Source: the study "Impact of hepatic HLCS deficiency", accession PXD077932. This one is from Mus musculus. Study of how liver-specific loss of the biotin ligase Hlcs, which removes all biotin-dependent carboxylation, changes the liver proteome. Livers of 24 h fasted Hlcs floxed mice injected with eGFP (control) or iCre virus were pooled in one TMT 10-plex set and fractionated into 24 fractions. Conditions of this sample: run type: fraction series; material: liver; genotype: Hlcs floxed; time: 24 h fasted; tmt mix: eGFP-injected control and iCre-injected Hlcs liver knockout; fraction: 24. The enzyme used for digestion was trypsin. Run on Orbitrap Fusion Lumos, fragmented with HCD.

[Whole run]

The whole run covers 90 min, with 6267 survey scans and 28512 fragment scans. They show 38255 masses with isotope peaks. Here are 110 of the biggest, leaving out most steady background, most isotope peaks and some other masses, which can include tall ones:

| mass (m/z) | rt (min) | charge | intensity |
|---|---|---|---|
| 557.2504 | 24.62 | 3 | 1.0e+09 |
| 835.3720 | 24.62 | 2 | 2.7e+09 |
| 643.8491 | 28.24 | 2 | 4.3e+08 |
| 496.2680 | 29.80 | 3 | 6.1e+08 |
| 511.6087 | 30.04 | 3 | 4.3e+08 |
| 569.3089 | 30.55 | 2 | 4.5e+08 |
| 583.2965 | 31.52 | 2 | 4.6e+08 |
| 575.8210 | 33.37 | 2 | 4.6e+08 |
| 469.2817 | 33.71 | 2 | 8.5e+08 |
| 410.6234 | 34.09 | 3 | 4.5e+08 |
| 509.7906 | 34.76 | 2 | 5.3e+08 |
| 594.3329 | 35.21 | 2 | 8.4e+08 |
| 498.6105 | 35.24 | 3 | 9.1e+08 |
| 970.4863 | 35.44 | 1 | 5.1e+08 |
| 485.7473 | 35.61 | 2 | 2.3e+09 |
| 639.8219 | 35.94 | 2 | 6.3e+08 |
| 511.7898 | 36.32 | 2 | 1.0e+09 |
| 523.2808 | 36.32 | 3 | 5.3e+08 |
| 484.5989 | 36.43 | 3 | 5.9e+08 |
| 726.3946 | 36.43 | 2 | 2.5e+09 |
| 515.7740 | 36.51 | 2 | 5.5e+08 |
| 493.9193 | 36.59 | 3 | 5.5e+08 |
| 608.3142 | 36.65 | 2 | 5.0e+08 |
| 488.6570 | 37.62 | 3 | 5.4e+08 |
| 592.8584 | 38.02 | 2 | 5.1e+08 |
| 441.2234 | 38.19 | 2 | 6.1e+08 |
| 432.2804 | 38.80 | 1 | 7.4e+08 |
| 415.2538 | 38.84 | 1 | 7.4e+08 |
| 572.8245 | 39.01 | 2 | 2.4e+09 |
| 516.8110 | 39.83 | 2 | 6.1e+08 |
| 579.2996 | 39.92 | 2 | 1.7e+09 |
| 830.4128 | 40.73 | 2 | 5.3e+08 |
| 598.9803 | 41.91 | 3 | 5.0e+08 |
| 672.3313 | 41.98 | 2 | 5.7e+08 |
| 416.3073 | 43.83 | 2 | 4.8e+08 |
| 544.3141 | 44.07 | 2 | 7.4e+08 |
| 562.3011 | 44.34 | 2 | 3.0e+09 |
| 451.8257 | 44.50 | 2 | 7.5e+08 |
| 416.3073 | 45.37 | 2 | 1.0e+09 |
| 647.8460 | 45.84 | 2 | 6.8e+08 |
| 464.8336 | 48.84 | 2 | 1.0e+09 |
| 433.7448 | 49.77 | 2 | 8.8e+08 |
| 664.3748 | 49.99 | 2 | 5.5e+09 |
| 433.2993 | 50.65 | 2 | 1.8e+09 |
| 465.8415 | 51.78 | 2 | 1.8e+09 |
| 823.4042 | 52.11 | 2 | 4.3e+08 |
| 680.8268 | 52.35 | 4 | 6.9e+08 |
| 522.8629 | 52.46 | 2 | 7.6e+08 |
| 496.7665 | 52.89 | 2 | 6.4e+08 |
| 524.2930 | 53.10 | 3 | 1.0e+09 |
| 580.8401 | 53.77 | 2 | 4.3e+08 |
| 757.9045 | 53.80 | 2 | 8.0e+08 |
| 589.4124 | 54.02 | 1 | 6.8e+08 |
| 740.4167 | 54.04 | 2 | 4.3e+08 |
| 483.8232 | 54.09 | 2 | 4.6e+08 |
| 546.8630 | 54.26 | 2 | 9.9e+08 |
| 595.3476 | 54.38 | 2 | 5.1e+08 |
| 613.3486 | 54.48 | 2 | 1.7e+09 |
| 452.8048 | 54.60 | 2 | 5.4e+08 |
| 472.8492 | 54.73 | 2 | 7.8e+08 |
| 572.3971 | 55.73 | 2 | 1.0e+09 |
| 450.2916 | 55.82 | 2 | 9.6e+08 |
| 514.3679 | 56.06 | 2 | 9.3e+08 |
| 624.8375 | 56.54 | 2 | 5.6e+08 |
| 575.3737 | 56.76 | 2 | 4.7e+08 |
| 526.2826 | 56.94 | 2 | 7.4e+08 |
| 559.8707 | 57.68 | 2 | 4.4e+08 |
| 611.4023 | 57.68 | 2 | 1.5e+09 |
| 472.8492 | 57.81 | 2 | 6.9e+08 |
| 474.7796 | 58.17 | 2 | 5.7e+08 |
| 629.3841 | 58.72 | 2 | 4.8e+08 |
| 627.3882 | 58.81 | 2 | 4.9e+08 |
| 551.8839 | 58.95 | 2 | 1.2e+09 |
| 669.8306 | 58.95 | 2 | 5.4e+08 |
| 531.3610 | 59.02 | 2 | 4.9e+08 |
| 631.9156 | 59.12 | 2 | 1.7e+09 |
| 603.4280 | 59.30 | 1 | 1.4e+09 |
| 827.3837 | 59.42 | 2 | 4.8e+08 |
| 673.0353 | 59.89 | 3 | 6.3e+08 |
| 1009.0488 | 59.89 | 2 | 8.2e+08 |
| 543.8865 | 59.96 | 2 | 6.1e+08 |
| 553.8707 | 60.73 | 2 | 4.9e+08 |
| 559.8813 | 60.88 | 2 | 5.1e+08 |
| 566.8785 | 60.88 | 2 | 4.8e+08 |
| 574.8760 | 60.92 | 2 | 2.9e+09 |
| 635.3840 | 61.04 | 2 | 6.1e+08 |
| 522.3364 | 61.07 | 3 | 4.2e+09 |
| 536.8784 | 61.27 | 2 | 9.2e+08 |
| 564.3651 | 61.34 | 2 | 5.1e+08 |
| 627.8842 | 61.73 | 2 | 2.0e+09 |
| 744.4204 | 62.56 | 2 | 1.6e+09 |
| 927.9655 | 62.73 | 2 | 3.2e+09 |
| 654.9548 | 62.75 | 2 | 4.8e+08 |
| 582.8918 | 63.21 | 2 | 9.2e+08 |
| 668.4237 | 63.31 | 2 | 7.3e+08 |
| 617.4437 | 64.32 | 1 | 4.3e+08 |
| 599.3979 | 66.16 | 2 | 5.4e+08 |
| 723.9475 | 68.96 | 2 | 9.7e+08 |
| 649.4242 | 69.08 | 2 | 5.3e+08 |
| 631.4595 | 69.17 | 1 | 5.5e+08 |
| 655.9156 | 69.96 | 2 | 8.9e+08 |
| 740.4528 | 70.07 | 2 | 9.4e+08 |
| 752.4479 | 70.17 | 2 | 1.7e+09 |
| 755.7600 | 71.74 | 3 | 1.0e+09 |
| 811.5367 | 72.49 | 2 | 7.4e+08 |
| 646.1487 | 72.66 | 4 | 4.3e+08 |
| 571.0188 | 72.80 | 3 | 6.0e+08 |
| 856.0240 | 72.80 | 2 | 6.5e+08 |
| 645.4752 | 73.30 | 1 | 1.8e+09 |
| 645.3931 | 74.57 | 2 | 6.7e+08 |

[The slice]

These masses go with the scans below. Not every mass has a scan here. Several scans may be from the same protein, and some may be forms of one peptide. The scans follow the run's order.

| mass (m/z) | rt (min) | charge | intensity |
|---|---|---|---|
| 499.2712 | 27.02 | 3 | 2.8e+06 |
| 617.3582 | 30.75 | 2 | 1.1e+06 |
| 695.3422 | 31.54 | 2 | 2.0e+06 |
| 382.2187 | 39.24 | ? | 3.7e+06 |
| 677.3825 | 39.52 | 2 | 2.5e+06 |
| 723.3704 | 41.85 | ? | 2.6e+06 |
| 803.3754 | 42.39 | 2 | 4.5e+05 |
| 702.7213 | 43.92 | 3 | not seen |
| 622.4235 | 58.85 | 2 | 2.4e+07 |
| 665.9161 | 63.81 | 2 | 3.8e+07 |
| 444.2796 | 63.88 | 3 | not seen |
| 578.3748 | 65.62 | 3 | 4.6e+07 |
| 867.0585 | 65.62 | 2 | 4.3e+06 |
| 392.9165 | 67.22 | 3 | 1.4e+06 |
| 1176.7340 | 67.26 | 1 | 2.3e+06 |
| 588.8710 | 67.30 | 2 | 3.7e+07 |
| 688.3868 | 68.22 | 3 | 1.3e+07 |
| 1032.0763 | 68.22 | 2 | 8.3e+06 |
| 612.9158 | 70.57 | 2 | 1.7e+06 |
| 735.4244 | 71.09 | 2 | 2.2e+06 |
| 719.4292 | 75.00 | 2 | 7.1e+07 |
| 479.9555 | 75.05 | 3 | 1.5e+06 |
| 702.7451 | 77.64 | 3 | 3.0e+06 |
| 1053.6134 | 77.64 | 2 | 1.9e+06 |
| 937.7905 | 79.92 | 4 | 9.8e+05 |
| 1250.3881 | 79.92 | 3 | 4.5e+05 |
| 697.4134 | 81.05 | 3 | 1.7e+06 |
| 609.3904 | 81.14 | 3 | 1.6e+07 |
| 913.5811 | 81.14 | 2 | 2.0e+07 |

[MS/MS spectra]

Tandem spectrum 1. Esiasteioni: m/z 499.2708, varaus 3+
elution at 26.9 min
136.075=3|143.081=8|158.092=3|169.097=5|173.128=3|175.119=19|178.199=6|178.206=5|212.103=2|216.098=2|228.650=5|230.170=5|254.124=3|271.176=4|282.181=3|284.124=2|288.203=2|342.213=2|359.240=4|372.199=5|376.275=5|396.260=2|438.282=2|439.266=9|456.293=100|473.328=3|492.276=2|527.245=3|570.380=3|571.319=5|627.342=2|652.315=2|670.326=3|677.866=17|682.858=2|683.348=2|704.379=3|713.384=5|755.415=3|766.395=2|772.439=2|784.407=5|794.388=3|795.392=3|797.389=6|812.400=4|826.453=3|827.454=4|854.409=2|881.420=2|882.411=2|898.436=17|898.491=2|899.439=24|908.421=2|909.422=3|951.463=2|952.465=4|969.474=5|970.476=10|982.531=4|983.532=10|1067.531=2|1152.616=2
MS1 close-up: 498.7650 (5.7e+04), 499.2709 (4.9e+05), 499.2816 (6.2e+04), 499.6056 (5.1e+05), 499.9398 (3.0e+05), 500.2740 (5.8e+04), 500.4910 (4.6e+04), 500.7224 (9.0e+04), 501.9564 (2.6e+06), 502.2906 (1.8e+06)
Candidate sequences: none found

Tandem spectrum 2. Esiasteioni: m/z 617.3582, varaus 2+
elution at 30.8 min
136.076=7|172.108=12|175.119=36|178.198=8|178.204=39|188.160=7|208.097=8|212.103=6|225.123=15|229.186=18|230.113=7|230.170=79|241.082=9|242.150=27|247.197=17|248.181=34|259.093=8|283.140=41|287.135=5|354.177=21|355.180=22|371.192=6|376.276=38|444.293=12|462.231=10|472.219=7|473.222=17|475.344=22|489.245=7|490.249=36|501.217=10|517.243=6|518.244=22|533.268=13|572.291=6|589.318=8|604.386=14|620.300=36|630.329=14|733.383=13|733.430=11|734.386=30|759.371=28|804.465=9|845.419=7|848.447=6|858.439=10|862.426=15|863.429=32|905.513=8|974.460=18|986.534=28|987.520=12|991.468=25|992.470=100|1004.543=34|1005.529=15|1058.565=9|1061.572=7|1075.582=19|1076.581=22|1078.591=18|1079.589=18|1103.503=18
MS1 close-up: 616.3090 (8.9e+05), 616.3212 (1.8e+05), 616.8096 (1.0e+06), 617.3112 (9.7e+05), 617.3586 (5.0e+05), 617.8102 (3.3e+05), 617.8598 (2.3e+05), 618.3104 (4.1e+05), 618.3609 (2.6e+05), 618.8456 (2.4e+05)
Candidate sequences: {"(+229.16)-SSPEEVK(+229.16)": "90%"}
Source protein: ATP-dependent DNA helicase Q4 (Recql4, Q75NR7) (or a close relative)
Assigned peaks:
y1	376.276
y2	475.344
y3	604.386
y4	733.430
b4	630.329
b5	759.371
b6	858.439
whole tag	230.170

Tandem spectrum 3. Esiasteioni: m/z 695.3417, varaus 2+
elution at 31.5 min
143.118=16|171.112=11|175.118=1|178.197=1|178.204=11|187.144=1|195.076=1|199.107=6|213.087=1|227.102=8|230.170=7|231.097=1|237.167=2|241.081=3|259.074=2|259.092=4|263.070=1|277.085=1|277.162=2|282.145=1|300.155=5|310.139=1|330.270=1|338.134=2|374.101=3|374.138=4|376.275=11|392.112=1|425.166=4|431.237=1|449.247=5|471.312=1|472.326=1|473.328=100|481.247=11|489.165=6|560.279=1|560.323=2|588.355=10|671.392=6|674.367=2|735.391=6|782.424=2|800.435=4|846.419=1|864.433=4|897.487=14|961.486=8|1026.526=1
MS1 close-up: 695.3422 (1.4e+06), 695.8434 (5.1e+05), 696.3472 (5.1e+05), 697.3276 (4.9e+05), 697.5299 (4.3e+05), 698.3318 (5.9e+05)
Candidate sequences: {"GLEEPEM(+15.99)DPK(+229.16)": "99%"}
Source protein: Heterogeneous nuclear ribonucleoprotein U-like protein 2 (Hnrnpul2, Q00PI9)
Assigned peaks:
y1	376.275
y2	473.328
y3	588.355
y4	735.391
y5	864.433
y6	961.486
y6++	481.247
b2	171.112
b3	300.155
y4-CH4SO	671.392
y5-CH4SO	800.435
y5-H2O	846.419
y6-CH4SO	897.487
y6-CH4SO++	449.247
y7-CH4SO	1026.526
b3-H2O	282.145
a2	143.118
internal EP-CO	199.107
internal DP	213.087
internal EP	227.102
internal EE-CO	231.097
internal EE-H2O	241.081
internal EM(+15.99)-H2O	259.074
internal EE	259.092
internal M(+15.99)D	263.070
internal EM(+15.99)	277.085
internal EM(+15.99)D-H2O	374.101
internal PEM(+15.99)	374.138
internal EM(+15.99)D	392.112
internal PEM(+15.99)D	489.165
whole tag	230.170

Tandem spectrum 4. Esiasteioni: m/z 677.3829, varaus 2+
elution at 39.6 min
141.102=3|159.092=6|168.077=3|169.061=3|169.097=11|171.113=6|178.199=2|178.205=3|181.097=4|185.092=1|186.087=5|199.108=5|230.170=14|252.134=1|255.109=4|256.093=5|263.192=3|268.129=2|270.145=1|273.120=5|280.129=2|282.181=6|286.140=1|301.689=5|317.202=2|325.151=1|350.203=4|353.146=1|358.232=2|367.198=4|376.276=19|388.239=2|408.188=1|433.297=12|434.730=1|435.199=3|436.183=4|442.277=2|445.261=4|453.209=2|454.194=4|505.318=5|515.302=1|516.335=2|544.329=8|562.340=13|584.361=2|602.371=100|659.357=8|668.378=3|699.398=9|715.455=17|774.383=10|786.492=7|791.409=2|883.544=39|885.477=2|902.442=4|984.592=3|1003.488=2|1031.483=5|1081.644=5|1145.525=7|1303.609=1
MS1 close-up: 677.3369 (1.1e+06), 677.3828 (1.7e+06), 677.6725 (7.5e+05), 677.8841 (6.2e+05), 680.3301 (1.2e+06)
Candidate sequences: {"QGSPTPALPEK(+229.16)": "99%"}
Source protein: Tensin-1 (Tns1, E9Q0S6)
Assigned peaks:
y1	376.276
y2	505.318
y3	602.371
y4	715.455
y5	786.492
y6	883.544
y6++	442.277
y7	984.592
y8	1081.644
b2	186.087
b3	273.120
y3-H2O	584.361
b2-H2O	168.077
b2-NH3	169.061
b3-H2O	255.109
b3-NH3	256.093
b4-NH3	353.146
b5-H2O	453.209
b5-NH3	454.194
precursor-H2O++	668.378
internal PA-CO	141.102
internal PA	169.097
internal PT-CO	171.113
internal PT-H2O	181.097
internal SP	185.092
internal PT	199.108
internal TPA-H2O	252.134
internal SPT-H2O	268.129
internal TPA	270.145
internal PAL	282.181
internal SPT	286.140
internal PTPA	367.198
whole tag	230.170

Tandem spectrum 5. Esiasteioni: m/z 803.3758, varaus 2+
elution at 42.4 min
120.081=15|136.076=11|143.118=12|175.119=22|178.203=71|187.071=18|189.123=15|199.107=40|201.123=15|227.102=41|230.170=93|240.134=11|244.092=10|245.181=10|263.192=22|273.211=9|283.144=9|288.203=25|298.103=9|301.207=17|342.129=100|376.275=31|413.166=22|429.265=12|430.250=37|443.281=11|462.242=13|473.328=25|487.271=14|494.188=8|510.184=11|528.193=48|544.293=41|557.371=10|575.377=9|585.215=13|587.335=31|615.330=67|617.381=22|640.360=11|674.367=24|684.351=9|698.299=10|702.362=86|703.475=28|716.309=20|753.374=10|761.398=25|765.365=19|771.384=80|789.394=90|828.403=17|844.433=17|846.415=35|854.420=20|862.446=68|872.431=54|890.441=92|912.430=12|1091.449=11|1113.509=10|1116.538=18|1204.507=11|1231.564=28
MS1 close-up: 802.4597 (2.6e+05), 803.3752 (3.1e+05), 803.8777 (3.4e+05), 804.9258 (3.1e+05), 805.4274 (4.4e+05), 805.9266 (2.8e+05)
Candidate sequences: {"(+229.16)-AEGGASSTPEDADGI": "99%"}
Source protein: Ring finger protein 113A2 (Rnf113a2, Q14B01)
Assigned peaks:
y2	189.123
y7	716.309
b1	301.207
b2	430.250
b3	487.271
b4	544.293
b5	615.330
b6	702.362
b7	789.394
b8	890.441
b10	1116.538
b11	1231.564
y7-H2O	698.299
b6-H2O	684.351
b7-H2O	771.384
b8-H2O	872.431
a1	273.211
a5	587.335
a6	674.367
a7	761.398
a8	862.446
internal EGG	244.092
internal PED	342.129
internal PEDA	413.166
internal PEDAD	528.193
internal PEDADG	585.215
whole tag	230.170

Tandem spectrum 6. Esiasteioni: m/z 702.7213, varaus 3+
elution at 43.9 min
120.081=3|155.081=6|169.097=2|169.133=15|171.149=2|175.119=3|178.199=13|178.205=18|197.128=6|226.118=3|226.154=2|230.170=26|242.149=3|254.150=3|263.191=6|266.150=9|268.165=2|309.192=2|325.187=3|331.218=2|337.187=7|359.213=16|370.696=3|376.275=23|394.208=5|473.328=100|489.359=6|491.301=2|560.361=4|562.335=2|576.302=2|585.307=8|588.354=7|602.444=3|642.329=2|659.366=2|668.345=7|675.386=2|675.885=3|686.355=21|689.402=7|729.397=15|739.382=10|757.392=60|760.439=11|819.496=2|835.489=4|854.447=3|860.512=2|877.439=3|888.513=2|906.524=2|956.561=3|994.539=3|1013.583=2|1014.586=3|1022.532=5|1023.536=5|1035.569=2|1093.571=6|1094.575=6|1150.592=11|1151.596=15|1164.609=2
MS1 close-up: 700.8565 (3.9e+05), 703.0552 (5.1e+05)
Candidate sequences: {"(+229.16)-EPETAPPAAGPVATDPK(+229.16)": "99%"}
Source protein: UPF0235 protein C15orf40 homolog (Q9CRC3)
Assigned peaks:
y1	376.275
y2	473.328
y3	588.354
y4	689.402
y5	760.439
y7	956.561
y8	1013.583
y12++	675.386
b1	359.213
b3	585.307
b4	686.355
b5	757.392
b6	854.447
b8	1022.532
b9	1093.571
b10	1150.592
b4-H2O	668.345
b5-H2O	739.382
a1	331.218
a5	729.397
a8	994.539
internal GP	155.081
internal AP	169.097
internal PV-CO	169.133
internal PV	197.128
internal AGP	226.118
internal GPV	254.150
internal APP	266.150
internal PVA	268.165
internal AGPV	325.187
internal APPA	337.187
internal PPAAG	394.208
whole tag	230.170
y12++ M+1	675.885
b8 M+1	1023.536
b9 M+1	1094.575
b10 M+1	1151.596

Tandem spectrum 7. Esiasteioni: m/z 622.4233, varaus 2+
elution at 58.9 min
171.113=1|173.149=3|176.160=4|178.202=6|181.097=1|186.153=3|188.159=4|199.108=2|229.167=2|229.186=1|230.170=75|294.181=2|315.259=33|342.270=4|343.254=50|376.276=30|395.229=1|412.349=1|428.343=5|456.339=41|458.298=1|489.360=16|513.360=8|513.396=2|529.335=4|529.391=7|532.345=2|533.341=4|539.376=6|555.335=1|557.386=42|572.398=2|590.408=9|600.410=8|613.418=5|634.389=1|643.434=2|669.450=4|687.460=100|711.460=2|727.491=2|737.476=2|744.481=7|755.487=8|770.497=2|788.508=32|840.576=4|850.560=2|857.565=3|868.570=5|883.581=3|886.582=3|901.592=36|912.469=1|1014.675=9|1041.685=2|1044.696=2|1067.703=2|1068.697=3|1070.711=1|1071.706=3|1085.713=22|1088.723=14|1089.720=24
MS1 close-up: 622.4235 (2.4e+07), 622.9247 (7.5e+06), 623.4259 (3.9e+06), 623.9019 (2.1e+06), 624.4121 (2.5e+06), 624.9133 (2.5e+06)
Candidate sequences: {"(+229.16)-LLTPTLK(+229.16)": "98%"}
Source protein: Long-chain-fatty-acid--CoA ligase 1 (Acsl1, P41216) (or a close relative)
Assigned peaks:
y1	376.276
y2	489.360
y3	590.408
y4	687.460
y5	788.508
y6	901.592
b1	343.254
b2	456.339
b3	557.386
b5	755.487
b6	868.570
y3-H2O	572.398
y4-H2O	669.450
y5-H2O	770.497
y6-H2O	883.581
b3-H2O	539.376
b5-H2O	737.476
b6-H2O	850.560
a1	315.259
a2	428.343
a3	529.391
a5	727.491
a6	840.576
precursor-H2O++	613.418
internal TP-CO	171.113
internal TP-H2O	181.097
internal TP	199.108
whole tag	230.170

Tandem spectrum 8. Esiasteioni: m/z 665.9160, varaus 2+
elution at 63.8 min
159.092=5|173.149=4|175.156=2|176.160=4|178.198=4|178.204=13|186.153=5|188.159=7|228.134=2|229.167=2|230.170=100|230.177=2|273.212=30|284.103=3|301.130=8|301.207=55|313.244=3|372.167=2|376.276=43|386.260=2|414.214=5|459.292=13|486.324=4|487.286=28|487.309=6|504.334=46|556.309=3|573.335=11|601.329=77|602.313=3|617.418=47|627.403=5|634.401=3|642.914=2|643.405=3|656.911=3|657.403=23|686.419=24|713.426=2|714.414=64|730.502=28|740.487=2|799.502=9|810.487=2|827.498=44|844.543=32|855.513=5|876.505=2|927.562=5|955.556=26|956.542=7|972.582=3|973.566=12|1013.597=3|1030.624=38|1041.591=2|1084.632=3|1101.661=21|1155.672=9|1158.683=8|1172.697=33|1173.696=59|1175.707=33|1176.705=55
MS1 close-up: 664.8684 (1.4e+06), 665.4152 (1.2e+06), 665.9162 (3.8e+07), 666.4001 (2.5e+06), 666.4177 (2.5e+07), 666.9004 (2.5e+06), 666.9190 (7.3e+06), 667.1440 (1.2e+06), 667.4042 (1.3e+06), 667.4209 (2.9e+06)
Candidate sequences: {"(+229.16)-AWNLLQK(+229.16)": "99%"}
Source protein: Bifunctional coenzyme A synthase (Coasy, Q9DBL7)
Assigned peaks:
y1	376.276
y2	504.334
y3	617.418
y4	730.502
y5	844.543
y6	1030.624
b1	301.207
b2	487.286
b3	601.329
b4	714.414
b5	827.498
b6	955.556
y2-H2O	486.324
y2-NH3	487.309
y6-NH3	1013.597
a1	273.212
a2	459.292
a3	573.335
a4	686.419
a5	799.502
a6	927.562
precursor-H2O++	656.911
precursor-NH3++	657.403
internal NL	228.134
internal WN	301.130
internal WNL	414.214
immonium W	159.092
whole tag	230.170

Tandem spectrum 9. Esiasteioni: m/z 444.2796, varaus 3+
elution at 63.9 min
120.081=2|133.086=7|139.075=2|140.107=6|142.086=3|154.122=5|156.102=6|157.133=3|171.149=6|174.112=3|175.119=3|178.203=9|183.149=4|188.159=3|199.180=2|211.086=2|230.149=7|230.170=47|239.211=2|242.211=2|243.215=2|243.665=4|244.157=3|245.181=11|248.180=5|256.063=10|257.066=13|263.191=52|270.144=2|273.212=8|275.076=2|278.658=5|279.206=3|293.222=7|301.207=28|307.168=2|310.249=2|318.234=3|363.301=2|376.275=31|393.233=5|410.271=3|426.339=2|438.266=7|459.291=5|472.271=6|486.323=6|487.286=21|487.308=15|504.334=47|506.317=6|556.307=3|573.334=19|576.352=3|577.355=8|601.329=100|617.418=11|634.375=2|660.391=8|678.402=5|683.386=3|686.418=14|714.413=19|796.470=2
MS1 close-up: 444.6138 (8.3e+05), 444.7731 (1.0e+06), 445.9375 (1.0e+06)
The same neutral mass as scan 8, in a different charge state and at about the same time. The peaks in common include scan 8's b1, b2, b3, b4, y1, y2 and y3.
Candidate sequences: {"(+229.16)-AWNLLQK(+229.16)": "99%"}
Source protein: Bifunctional coenzyme A synthase (Coasy, Q9DBL7)
Assigned peaks:
y1	376.275
y2	504.334
y3	617.418
b1	301.207
b2	487.286
b3	601.329
b4	714.413
y2-H2O	486.323
y2-NH3	487.308
y2-NH3++	244.157
a1	273.212
a2	459.291
a3	573.334
a4	686.418
whole tag	230.170

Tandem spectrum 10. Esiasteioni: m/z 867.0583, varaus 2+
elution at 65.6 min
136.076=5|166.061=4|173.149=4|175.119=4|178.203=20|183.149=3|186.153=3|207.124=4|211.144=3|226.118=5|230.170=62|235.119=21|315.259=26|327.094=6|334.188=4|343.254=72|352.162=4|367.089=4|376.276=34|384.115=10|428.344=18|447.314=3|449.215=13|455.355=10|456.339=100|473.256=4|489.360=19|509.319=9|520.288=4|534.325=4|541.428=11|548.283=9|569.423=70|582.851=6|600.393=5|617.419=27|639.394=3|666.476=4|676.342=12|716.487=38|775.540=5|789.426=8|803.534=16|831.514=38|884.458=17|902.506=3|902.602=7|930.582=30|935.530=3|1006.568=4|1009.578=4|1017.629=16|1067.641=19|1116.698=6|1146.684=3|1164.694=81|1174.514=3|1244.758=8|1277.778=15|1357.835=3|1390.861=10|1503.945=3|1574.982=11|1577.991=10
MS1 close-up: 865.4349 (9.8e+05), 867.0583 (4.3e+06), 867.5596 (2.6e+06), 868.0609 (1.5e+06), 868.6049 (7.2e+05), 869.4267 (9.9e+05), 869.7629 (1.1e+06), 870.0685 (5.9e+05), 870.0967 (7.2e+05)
Candidate sequences: {"(+229.16)-LILPHVDVQLK(+229.16)": "99%"}
Source protein: Isocitrate dehydrogenase [NADP], mitochondrial (Idh2, P54071)
Assigned peaks:
y1	376.276
y2	489.360
y3	617.419
y4	716.487
y5	831.514
y6	930.582
y7	1067.641
y7++	534.325
y8	1164.694
y8++	582.851
y9	1277.778
y9++	639.394
y10	1390.861
b1	343.254
b2	456.339
b3	569.423
b4	666.476
b5	803.534
b6	902.602
b7	1017.629
b7++	509.319
b8	1116.698
b9	1244.758
b10	1357.835
y3-NH3	600.393
y8-H2O	1146.684
a1	315.259
a2	428.344
a3	541.428
a5	775.540
internal LP-CO	183.149
internal PH-CO	207.124
internal LP	211.144
internal PH	235.119
internal PHV	334.188
internal HVD	352.162
internal PHVD	449.215
internal PHVDV	548.283
internal PHVDVQ	676.342
whole tag	230.170

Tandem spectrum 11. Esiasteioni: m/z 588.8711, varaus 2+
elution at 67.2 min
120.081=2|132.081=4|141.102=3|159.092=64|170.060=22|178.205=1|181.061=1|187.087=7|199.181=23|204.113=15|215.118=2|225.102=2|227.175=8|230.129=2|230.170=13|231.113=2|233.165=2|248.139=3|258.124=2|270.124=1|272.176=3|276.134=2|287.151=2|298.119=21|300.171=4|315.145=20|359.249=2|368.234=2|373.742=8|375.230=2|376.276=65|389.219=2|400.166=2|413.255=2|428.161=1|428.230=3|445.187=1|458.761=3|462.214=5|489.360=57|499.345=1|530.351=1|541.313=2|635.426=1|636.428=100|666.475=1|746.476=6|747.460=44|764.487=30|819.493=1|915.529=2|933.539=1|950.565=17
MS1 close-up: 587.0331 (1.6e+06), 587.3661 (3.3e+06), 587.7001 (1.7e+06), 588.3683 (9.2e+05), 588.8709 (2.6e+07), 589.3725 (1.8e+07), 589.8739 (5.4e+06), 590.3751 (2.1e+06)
Candidate sequences: {"IIWQFIK(+229.16)": "95%"}
Source protein: Isocitrate dehydrogenase [NADP], mitochondrial (Idh2, P54071) (or a close relative)
Assigned peaks:
y1	376.276
y2	489.360
y3	636.428
y4	764.487
y5	950.565
b2	227.175
b3	413.255
b4	541.313
y1-NH3	359.249
y4-H2O	746.476
y4-NH3	747.460
y5-NH3	933.539
a2	199.181
internal QF-CO	248.139
internal IW-CO	272.176
internal QF	276.134
internal WQ-CO	287.151
internal IW	300.171
internal WQ	315.145
internal QFI	389.219
internal IWQ	428.230
internal WQF	462.214
immonium F	120.081
immonium W	159.092
whole tag	230.170

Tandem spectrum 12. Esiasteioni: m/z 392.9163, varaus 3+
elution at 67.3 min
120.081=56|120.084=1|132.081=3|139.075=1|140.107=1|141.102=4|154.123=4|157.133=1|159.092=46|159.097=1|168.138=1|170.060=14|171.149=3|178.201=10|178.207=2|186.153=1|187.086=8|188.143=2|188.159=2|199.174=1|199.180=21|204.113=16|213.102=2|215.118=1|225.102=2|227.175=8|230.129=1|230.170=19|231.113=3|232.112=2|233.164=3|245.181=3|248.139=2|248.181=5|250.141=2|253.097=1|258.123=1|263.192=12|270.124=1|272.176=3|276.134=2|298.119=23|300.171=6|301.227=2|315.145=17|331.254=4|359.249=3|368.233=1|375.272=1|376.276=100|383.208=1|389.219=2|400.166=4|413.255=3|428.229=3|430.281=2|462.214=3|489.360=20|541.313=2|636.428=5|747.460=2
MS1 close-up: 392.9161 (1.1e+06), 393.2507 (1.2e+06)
The same neutral mass as scan 11, at another charge and at about the same time. The peaks in common include that scan's b2, b3, b4, y1, y2 and y3.
Candidate sequences: {"IIWQFIK(+229.16)": "90%"}
Source protein: Isocitrate dehydrogenase [NADP], mitochondrial (Idh2, P54071) (or a close relative)
Assigned peaks:
y1	376.276
y2	489.360
y2++	245.181
y3	636.428
b2	227.175
b3	413.255
b4	541.313
y1-NH3	359.249
y4-NH3	747.460
a2	199.180
internal QF-CO	248.139
internal IW-CO	272.176
internal QF	276.134
internal IW	300.171
internal WQ	315.145
internal QFI	389.219
internal IWQ	428.229
internal WQF	462.214
immonium F	120.081
immonium W	159.092
whole tag	230.170

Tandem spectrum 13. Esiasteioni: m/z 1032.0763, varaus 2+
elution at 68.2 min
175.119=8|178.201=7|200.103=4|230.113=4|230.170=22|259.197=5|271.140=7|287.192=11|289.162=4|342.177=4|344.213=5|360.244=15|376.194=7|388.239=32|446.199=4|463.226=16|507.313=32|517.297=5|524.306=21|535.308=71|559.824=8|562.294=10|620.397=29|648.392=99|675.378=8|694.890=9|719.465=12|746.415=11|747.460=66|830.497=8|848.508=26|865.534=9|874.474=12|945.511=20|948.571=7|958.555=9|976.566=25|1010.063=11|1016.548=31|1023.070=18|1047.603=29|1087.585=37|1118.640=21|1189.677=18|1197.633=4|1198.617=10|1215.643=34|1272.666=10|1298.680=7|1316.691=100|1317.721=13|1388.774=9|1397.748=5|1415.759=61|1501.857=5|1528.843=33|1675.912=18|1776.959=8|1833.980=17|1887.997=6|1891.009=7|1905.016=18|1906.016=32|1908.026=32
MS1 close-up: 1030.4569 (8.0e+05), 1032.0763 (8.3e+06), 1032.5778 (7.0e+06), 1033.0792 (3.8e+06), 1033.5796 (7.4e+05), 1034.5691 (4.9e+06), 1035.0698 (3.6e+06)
Candidate sequences: {"(+229.16)-GTFLVTQAAAQALVSSGGR": "99%"}
Source protein: (3R)-3-hydroxyacyl-CoA dehydrogenase (Hsd17b8, P50171)
Assigned peaks:
y1	175.119
y3	289.162
y4	376.194
y5	463.226
y6	562.294
y7	675.378
y8	746.415
y9	874.474
y10	945.511
y11	1016.548
y12	1087.585
y13	1215.643
y14	1316.691
y15	1415.759
y16	1528.843
y17	1675.912
y18	1776.959
b1	287.192
b2	388.239
b3	535.308
b4	648.392
b5	747.460
b6	848.508
b7	976.566
b8	1047.603
b9	1118.640
b10	1189.677
b12	1388.774
b13	1501.857
y5-NH3	446.199
y13-H2O	1197.633
y13-NH3	1198.617
y14-H2O	1298.680
y15-H2O	1397.748
b3-H2O	517.297
b6-H2O	830.497
b7-H2O	958.555
a1	259.197
a2	360.244
a3	507.313
a4	620.397
a5	719.465
a7	948.571
precursor-H2O++	1023.070
internal QA	200.103
internal TQ	230.113
internal QAA	271.140
internal QAAA	342.177
whole tag	230.170

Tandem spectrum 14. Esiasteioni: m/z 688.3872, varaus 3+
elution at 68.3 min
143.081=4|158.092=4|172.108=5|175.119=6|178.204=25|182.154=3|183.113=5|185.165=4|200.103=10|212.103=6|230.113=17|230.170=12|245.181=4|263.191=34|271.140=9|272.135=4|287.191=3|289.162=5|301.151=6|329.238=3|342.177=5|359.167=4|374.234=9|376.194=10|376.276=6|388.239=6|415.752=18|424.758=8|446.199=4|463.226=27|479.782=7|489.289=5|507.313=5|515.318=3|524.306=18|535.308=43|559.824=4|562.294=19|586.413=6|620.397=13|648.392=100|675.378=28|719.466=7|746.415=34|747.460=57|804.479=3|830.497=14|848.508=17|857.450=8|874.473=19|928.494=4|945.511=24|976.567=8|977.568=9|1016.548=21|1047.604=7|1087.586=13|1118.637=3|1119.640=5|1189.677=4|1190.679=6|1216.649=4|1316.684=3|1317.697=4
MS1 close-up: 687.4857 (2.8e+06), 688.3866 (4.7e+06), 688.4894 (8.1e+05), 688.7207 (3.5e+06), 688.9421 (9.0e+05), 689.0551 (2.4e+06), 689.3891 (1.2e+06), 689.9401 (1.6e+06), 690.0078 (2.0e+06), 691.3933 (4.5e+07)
The same neutral mass as scan 13, at another charge and at about the same time. Recurring here: scan 13's y6, y7, y8, y9, y10, y11, y12 and y14.
Candidate sequences: {"(+229.16)-GTFLVTQAAAQALVSSGGR": "99%"}
Source protein: (3R)-3-hydroxyacyl-CoA dehydrogenase (Hsd17b8, P50171)
Assigned peaks:
y1	175.119
y3	289.162
y4	376.194
y5	463.226
y6	562.294
y7	675.378
y8	746.415
y9	874.473
y10	945.511
y11	1016.548
y12	1087.586
y14	1316.684
b1	287.191
b2	388.239
b3	535.308
b4	648.392
b5	747.460
b6	848.508
b7	976.567
b8	1047.604
b9	1118.637
b10	1189.677
y1-NH3	158.092
y3-NH3	272.135
y4-NH3	359.167
y5-NH3	446.199
y9-NH3	857.450
b6-H2O	830.497
a3	507.313
a4	620.397
a5	719.466
internal AA	143.081
internal QA-CO	172.108
internal QA	200.103
internal TQ-H2O	212.103
internal TQ	230.113
internal QAA	271.140
internal TQA	301.151
internal QAAA	342.177
whole tag	230.170
y14 M+1	1317.697

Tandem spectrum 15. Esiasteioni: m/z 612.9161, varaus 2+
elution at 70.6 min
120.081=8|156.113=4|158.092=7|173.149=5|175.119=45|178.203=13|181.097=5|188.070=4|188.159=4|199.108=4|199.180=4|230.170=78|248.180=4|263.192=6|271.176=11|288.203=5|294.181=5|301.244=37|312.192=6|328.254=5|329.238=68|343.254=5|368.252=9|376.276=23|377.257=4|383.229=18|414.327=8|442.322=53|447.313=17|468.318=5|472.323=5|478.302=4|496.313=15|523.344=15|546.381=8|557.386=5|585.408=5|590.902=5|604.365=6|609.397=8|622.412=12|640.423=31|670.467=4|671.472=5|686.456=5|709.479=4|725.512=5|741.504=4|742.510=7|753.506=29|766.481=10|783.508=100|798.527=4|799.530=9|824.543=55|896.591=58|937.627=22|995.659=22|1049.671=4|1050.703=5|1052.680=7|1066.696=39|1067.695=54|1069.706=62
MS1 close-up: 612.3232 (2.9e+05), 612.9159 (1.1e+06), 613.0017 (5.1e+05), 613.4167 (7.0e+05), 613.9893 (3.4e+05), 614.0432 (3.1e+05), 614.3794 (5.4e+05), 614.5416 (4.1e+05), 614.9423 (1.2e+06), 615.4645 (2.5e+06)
Candidate sequences: {"(+229.16)-VIPTLALLR": "99%"}
Source protein: Thioredoxin domain-containing protein 9 (Txndc9, Q9CQ79)
Assigned peaks:
y1	175.119
y2	288.203
y4	472.323
y5	585.408
y6	686.456
y7	783.508
y8	896.591
b1	329.238
b2	442.322
b4	640.423
b5	753.506
b6	824.543
b7	937.627
b8	1050.703
y1-NH3	158.092
y2-NH3	271.176
y7-NH3	766.481
b4-H2O	622.412
a1	301.244
a2	414.327
a5	725.512
internal PT-H2O	181.097
internal PT	199.108
internal IPT-H2O	294.181
internal IPT	312.192
internal PTLA	383.229
internal PTLAL	496.313
internal PTLALL	609.397
whole tag	230.170

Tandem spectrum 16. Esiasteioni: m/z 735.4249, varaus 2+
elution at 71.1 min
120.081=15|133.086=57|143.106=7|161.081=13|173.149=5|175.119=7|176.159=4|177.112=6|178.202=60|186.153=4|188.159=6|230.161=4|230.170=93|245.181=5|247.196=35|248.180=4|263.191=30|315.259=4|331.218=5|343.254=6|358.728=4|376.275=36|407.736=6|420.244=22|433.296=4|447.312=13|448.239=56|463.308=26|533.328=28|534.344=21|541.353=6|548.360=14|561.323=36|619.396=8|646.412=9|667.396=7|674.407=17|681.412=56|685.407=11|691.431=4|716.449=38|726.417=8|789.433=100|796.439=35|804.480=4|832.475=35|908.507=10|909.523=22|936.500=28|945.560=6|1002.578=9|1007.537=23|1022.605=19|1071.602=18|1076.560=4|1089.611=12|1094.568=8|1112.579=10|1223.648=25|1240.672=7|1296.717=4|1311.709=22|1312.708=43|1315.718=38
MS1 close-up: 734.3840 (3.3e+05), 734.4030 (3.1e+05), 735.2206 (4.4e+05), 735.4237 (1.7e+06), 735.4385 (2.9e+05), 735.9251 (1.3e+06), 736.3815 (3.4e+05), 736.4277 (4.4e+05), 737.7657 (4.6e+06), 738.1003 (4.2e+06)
Candidate sequences: {"(+229.16)-W(+31.99)LLDFASK(+229.16)": "90%"}
Source protein: Long-chain-fatty-acid--CoA ligase 1 (Acsl1, P41216)
Assigned peaks:
y1	376.275
y2	463.308
y3	534.344
y4	681.412
y5	796.439
y6	909.523
y7	1022.605
b1	448.239
b2	561.323
b3	674.407
b4	789.433
b5	936.500
b6	1007.537
b7	1094.568
b7-H2O	1076.560
a1	420.244
a2	533.328
a3	646.412
a5	908.507
precursor-H2O++	726.417
immonium F	120.081
whole tag	230.170

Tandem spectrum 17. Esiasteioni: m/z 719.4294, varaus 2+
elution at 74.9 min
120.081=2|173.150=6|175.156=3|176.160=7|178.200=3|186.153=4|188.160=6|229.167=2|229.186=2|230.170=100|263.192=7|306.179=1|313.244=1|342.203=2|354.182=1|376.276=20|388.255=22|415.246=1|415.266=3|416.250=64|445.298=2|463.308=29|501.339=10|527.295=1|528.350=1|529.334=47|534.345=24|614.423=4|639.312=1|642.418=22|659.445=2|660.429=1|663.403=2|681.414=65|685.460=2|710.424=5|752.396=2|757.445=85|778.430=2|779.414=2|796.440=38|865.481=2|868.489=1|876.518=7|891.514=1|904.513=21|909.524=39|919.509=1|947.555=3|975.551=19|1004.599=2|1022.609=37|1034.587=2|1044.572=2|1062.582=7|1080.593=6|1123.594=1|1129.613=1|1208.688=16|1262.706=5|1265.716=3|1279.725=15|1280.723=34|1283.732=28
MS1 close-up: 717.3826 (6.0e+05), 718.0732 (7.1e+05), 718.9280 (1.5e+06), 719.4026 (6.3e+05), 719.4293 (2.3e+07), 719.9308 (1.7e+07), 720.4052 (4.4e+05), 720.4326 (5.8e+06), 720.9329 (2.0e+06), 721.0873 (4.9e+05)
Against scan 16, this peptide measures about 31.99 Da lighter. Shared peaks include that scan's y1, y2, y3, y4, y5, y6 and y7. Moved by the same mass: scan 16's b1 to 416.250, b2 to 529.334, b3 to 642.418, b4 to 757.445, b5 to 904.513.
Candidate sequences: {"(+229.16)-WLLDFASK(+229.16)": "99%"}
Source protein: Long-chain-fatty-acid--CoA ligase 1 (Acsl1, P41216)
Assigned peaks:
y1	376.276
y2	463.308
y3	534.345
y4	681.414
y5	796.440
y6	909.524
y7	1022.609
b1	416.250
b2	529.334
b3	642.418
b4	757.445
b5	904.513
b6	975.551
b7	1062.582
y2-H2O	445.298
y4-H2O	663.403
y5-H2O	778.430
y5-NH3	779.414
y6-H2O	891.514
y7-H2O	1004.599
b7-H2O	1044.572
a1	388.255
a2	501.339
a3	614.423
a5	876.518
a6	947.555
a7	1034.587
precursor-H2O++	710.424
internal LLD	342.203
immonium F	120.081
whole tag	230.170

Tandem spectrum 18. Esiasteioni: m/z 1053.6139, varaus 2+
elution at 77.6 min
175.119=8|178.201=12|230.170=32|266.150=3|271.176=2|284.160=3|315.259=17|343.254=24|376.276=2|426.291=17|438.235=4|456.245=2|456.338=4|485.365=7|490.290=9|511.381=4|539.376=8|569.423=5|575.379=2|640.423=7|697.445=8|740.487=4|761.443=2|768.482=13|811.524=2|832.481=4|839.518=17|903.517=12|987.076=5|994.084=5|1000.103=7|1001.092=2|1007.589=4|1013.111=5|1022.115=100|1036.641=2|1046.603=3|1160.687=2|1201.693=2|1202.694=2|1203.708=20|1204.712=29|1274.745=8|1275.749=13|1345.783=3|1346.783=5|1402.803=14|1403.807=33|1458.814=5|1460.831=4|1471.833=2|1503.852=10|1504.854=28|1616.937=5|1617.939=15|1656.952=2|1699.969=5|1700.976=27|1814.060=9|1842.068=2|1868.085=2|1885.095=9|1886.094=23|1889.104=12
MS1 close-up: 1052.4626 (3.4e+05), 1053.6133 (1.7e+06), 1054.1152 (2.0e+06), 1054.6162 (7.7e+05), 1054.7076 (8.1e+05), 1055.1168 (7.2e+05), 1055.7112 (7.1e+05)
Candidate sequences: {"(+229.16)-LM(+15.99)ITGAAPVSATVLTFLR": "99%"}
Source protein: Long-chain-fatty-acid--CoA ligase 1 (Acsl1, P41216)
Assigned peaks:
y1	175.119
y9	1007.589
y11	1203.708
y12	1274.745
y13	1345.783
y14	1402.803
y15	1503.852
y16	1616.937
b1	343.254
b2	490.290
b5	761.443
b6	832.481
b7	903.517
y2-NH3	271.176
y17-CH4SO	1699.969
b2-CH4SO	426.291
b3-CH4SO	539.376
b4-CH4SO	640.423
b5-CH4SO	697.445
b6-CH4SO	768.482
b7-CH4SO	839.518
a1	315.259
a3	575.379
internal PVS-H2O	266.150
internal PVS	284.160
internal PVSAT	456.245
whole tag	230.170
y11 M+1	1204.712
y13 M+1	1346.783

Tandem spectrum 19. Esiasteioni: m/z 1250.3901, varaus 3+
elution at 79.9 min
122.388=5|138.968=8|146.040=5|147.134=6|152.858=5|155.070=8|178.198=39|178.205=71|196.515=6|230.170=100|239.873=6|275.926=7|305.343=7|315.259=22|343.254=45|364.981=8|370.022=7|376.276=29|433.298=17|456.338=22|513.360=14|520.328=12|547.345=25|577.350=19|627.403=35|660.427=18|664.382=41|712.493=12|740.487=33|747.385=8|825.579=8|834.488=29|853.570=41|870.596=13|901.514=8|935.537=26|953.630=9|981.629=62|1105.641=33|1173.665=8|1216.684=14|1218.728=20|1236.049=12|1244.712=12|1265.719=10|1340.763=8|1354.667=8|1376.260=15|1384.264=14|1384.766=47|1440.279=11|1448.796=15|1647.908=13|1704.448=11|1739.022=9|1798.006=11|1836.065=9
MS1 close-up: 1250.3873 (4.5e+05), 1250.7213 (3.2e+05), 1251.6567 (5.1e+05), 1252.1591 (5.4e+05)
Candidate sequences: {"(+229.16)-ILGNLLQPPNERPELPSGLYVLGLTGISGSGK(+229.16) selected as M+1": "98%"}
Source protein: Bifunctional coenzyme A synthase (Coasy, Q9DBL7)
Assigned peaks:
y1	376.276
y2	433.298
y3	520.328
y4	577.350
y5	664.382
y7	834.488
y8	935.537
y10	1105.641
y11	1218.728
y25++	1384.264
b1	343.254
b2	456.338
b3	513.360
b4	627.403
b5	740.487
b6	853.570
b7	981.629
b21++	1265.719
a1	315.259
a5	712.493
a6	825.579
a7	953.630
whole tag	230.170
y25++ M+1	1384.766

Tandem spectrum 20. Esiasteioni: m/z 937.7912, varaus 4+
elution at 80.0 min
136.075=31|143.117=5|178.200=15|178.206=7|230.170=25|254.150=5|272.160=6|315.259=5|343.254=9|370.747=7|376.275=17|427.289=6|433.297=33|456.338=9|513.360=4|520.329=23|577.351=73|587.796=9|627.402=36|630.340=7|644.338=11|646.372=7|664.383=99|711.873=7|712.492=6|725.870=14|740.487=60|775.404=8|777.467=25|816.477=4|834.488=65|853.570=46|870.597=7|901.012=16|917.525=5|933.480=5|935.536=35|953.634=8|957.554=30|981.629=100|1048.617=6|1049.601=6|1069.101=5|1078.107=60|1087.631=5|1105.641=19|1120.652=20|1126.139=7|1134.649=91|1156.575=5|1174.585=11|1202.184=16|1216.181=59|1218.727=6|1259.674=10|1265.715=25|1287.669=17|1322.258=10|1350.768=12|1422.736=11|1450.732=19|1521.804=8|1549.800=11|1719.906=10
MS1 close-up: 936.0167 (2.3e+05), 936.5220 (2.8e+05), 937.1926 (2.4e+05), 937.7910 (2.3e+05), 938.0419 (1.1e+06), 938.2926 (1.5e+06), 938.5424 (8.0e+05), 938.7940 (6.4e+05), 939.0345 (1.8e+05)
Candidate sequences: {"(+229.16)-ILGNLLQPPNERPELPSGLYVLGLTGISGSGK(+229.16)": "99%"}
Source protein: Bifunctional coenzyme A synthase (Coasy, Q9DBL7)
Assigned peaks:
y1	376.275
y2	433.297
y3	520.329
y4	577.351
y5	664.383
y6	777.467
y7	834.488
y8	935.536
y9	1048.617
y10	1105.641
y11	1218.727
b1	343.254
b2	456.338
b3	513.360
b4	627.402
b5	740.487
b6	853.570
b7	981.629
b14++	901.012
b15++	957.554
b17++	1049.601
b18++	1078.107
b19++	1134.649
b20++	1216.181
b21++	1265.715
b22++	1322.258
b23++	1350.768
y5-H2O	646.372
y7-H2O	816.477
y8-H2O	917.525
b18-H2O++	1069.101
b19-NH3++	1126.139
a1	315.259
a5	712.492
a7	953.634
internal GLT-H2O	254.150
internal GLT	272.160
immonium Y	136.075
whole tag	230.170

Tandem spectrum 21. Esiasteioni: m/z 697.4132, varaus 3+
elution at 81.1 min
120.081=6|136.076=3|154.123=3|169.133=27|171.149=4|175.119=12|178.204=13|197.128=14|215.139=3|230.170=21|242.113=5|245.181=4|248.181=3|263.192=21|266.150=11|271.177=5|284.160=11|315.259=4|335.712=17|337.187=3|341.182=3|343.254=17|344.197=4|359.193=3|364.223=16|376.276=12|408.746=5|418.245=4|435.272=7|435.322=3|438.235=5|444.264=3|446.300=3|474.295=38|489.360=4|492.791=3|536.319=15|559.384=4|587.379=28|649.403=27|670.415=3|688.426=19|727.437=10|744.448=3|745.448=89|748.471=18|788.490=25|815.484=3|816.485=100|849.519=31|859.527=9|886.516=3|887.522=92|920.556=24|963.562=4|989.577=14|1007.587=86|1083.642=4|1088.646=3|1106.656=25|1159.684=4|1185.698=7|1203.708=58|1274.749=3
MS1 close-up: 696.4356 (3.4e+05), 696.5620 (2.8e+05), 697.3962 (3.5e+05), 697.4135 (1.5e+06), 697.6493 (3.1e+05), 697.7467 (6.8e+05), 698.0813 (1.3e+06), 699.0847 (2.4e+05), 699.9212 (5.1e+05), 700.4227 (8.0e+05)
Compared with scan 18, the neutral mass is about 16.00 Da lighter. Recurring here: that scan's b1, y1, y9, y11 and y12. Shifted by that mass: scan 18's b2 to 474.295, b5 to 745.448, b6 to 816.485, b7 to 887.522.
Candidate sequences: {"(+229.16)-LMITGAAPVSATVLTFLR": "99%"}
Source protein: Long-chain-fatty-acid--CoA ligase 1 (Acsl1, P41216)
Assigned peaks:
y1	175.119
y3	435.272
y4	536.319
y5	649.403
y6	748.471
y7	849.519
y8	920.556
y9	1007.587
y10	1106.656
y11	1203.708
y12	1274.749
b1	343.254
b2	474.295
b3	587.379
b4	688.426
b5	745.448
b6	816.485
b7	887.522
b9	1083.642
y2-NH3	271.177
y3-NH3	418.245
y9-H2O	989.577
y10-H2O	1088.646
y11-H2O	1185.698
b4-H2O	670.415
b5-H2O	727.437
a1	315.259
a2	446.300
a3	559.384
a6	788.490
a7	859.527
internal PV-CO	169.133
internal PV	197.128
internal IT	215.139
internal PVS-H2O	266.150
internal PVS	284.160
internal VSAT	359.193
immonium F	120.081
whole tag	230.170

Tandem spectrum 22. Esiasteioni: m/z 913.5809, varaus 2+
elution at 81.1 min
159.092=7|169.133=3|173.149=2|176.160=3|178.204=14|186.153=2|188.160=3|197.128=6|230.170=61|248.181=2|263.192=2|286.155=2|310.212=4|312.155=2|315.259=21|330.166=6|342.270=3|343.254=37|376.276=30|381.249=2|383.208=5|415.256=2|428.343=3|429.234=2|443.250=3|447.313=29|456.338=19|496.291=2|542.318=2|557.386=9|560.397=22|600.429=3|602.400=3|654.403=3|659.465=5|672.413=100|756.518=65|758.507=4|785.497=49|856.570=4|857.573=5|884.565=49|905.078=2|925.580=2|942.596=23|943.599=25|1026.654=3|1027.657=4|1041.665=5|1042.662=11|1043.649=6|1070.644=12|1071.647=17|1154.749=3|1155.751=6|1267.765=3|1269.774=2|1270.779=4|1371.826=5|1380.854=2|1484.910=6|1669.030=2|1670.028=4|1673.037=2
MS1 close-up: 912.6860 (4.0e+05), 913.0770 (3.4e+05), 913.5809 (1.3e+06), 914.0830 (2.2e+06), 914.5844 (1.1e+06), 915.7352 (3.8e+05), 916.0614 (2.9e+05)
Candidate sequences: {"(+229.16)-ILTDIVWPVIAK(+229.16)": "99%"}
Source protein: Bifunctional coenzyme A synthase (Coasy, Q9DBL7)
Assigned peaks:
y1	376.276
y2	447.313
y3	560.397
y4	659.465
y5	756.518
y6	942.596
y7	1041.665
y8	1154.749
y9	1269.774
b1	343.254
b2	456.338
b3	557.386
b4	672.413
b5	785.497
b6	884.565
b7	1070.644
b4-H2O	654.403
a1	315.259
a2	428.343
a6	856.570
internal PV-CO	169.133
internal PV	197.128
internal VW	286.155
internal PVI	310.212
internal LTD-H2O	312.155
internal LTD	330.166
internal PVIA	381.249
internal VWP	383.208
internal TDIV	429.234
internal LTDI	443.250
internal IVWP	496.291
immonium W	159.092
whole tag	230.170
y6 M+1	943.599

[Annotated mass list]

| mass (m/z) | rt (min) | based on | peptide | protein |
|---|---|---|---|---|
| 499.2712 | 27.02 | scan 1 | unknown | - |
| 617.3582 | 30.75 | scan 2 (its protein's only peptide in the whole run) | (+229.16)-SSPEEVK(+229.16) | Recql4 (or a close relative) (rests on one peptide) |
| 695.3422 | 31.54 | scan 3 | GLEEPEM(+15.99)DPK(+229.16) | Hnrnpul2 |
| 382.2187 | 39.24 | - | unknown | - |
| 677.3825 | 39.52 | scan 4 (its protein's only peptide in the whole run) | QGSPTPALPEK(+229.16) | Tns1 (rests on one peptide) |
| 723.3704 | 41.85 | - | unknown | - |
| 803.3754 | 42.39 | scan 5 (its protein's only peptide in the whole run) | (+229.16)-AEGGASSTPEDADGI | Rnf113a2 (rests on one peptide) |
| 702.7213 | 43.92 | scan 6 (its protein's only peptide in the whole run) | (+229.16)-EPETAPPAAGPVATDPK(+229.16) | UPF0235 protein C15orf40 homolog (Q9CRC3) (rests on one peptide) |
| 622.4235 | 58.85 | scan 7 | (+229.16)-LLTPTLK(+229.16) | Acsl1 (or a close relative) |
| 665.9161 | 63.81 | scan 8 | (+229.16)-AWNLLQK(+229.16) | Coasy |
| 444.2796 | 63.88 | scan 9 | (+229.16)-AWNLLQK(+229.16) | Coasy |
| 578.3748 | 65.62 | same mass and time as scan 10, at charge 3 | (+229.16)-LILPHVDVQLK(+229.16) | Idh2 |
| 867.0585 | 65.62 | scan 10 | (+229.16)-LILPHVDVQLK(+229.16) | Idh2 |
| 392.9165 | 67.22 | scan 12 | IIWQFIK(+229.16) | Idh2 (or a close relative) |
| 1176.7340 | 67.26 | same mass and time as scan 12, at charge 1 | IIWQFIK(+229.16) | Idh2 (or a close relative) |
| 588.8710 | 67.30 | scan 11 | IIWQFIK(+229.16) | Idh2 (or a close relative) |
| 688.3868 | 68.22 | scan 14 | (+229.16)-GTFLVTQAAAQALVSSGGR | Hsd17b8 |
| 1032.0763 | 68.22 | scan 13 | (+229.16)-GTFLVTQAAAQALVSSGGR | Hsd17b8 |
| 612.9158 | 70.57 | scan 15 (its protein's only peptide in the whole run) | (+229.16)-VIPTLALLR | Txndc9 (rests on one peptide) |
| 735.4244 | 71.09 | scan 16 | (+229.16)-W(+31.99)LLDFASK(+229.16) | Acsl1 |
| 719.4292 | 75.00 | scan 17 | (+229.16)-WLLDFASK(+229.16) | Acsl1 |
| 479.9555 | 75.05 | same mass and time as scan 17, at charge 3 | (+229.16)-WLLDFASK(+229.16) | Acsl1 |
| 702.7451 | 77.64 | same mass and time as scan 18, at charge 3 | (+229.16)-LM(+15.99)ITGAAPVSATVLTFLR | Acsl1 |
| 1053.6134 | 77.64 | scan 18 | (+229.16)-LM(+15.99)ITGAAPVSATVLTFLR | Acsl1 |
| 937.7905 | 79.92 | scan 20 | (+229.16)-ILGNLLQPPNERPELPSGLYVLGLTGISGSGK(+229.16) | Coasy |
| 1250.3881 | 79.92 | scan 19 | (+229.16)-ILGNLLQPPNERPELPSGLYVLGLTGISGSGK(+229.16) selected as M+1 | Coasy |
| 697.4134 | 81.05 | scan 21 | (+229.16)-LMITGAAPVSATVLTFLR | Acsl1 |
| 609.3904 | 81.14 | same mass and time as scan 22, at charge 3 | (+229.16)-ILTDIVWPVIAK(+229.16) | Coasy |
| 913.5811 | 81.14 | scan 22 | (+229.16)-ILTDIVWPVIAK(+229.16) | Coasy |

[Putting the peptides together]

- Scans 7, 16, 17, 18 and 21: 3 peptides of Long-chain-fatty-acid--CoA ligase 1 (Acsl1, P41216). These scans cover residues 389-396, 431-448 and 670-676 of its 699 residues. 1 of the peptides could also come from a close relative.
- Scans 8, 9, 19, 20 and 22: 3 peptides of Bifunctional coenzyme A synthase (Coasy, Q9DBL7). These scans cover residues 339-370, 438-449 and 547-553 of its 563 residues.
- Scans 10, 11 and 12: 2 peptides of Isocitrate dehydrogenase [NADP], mitochondrial (Idh2, P54071). These scans cover residues 61-67 and 70-80 of its 452 residues. 1 of the peptides could also come from a close relative.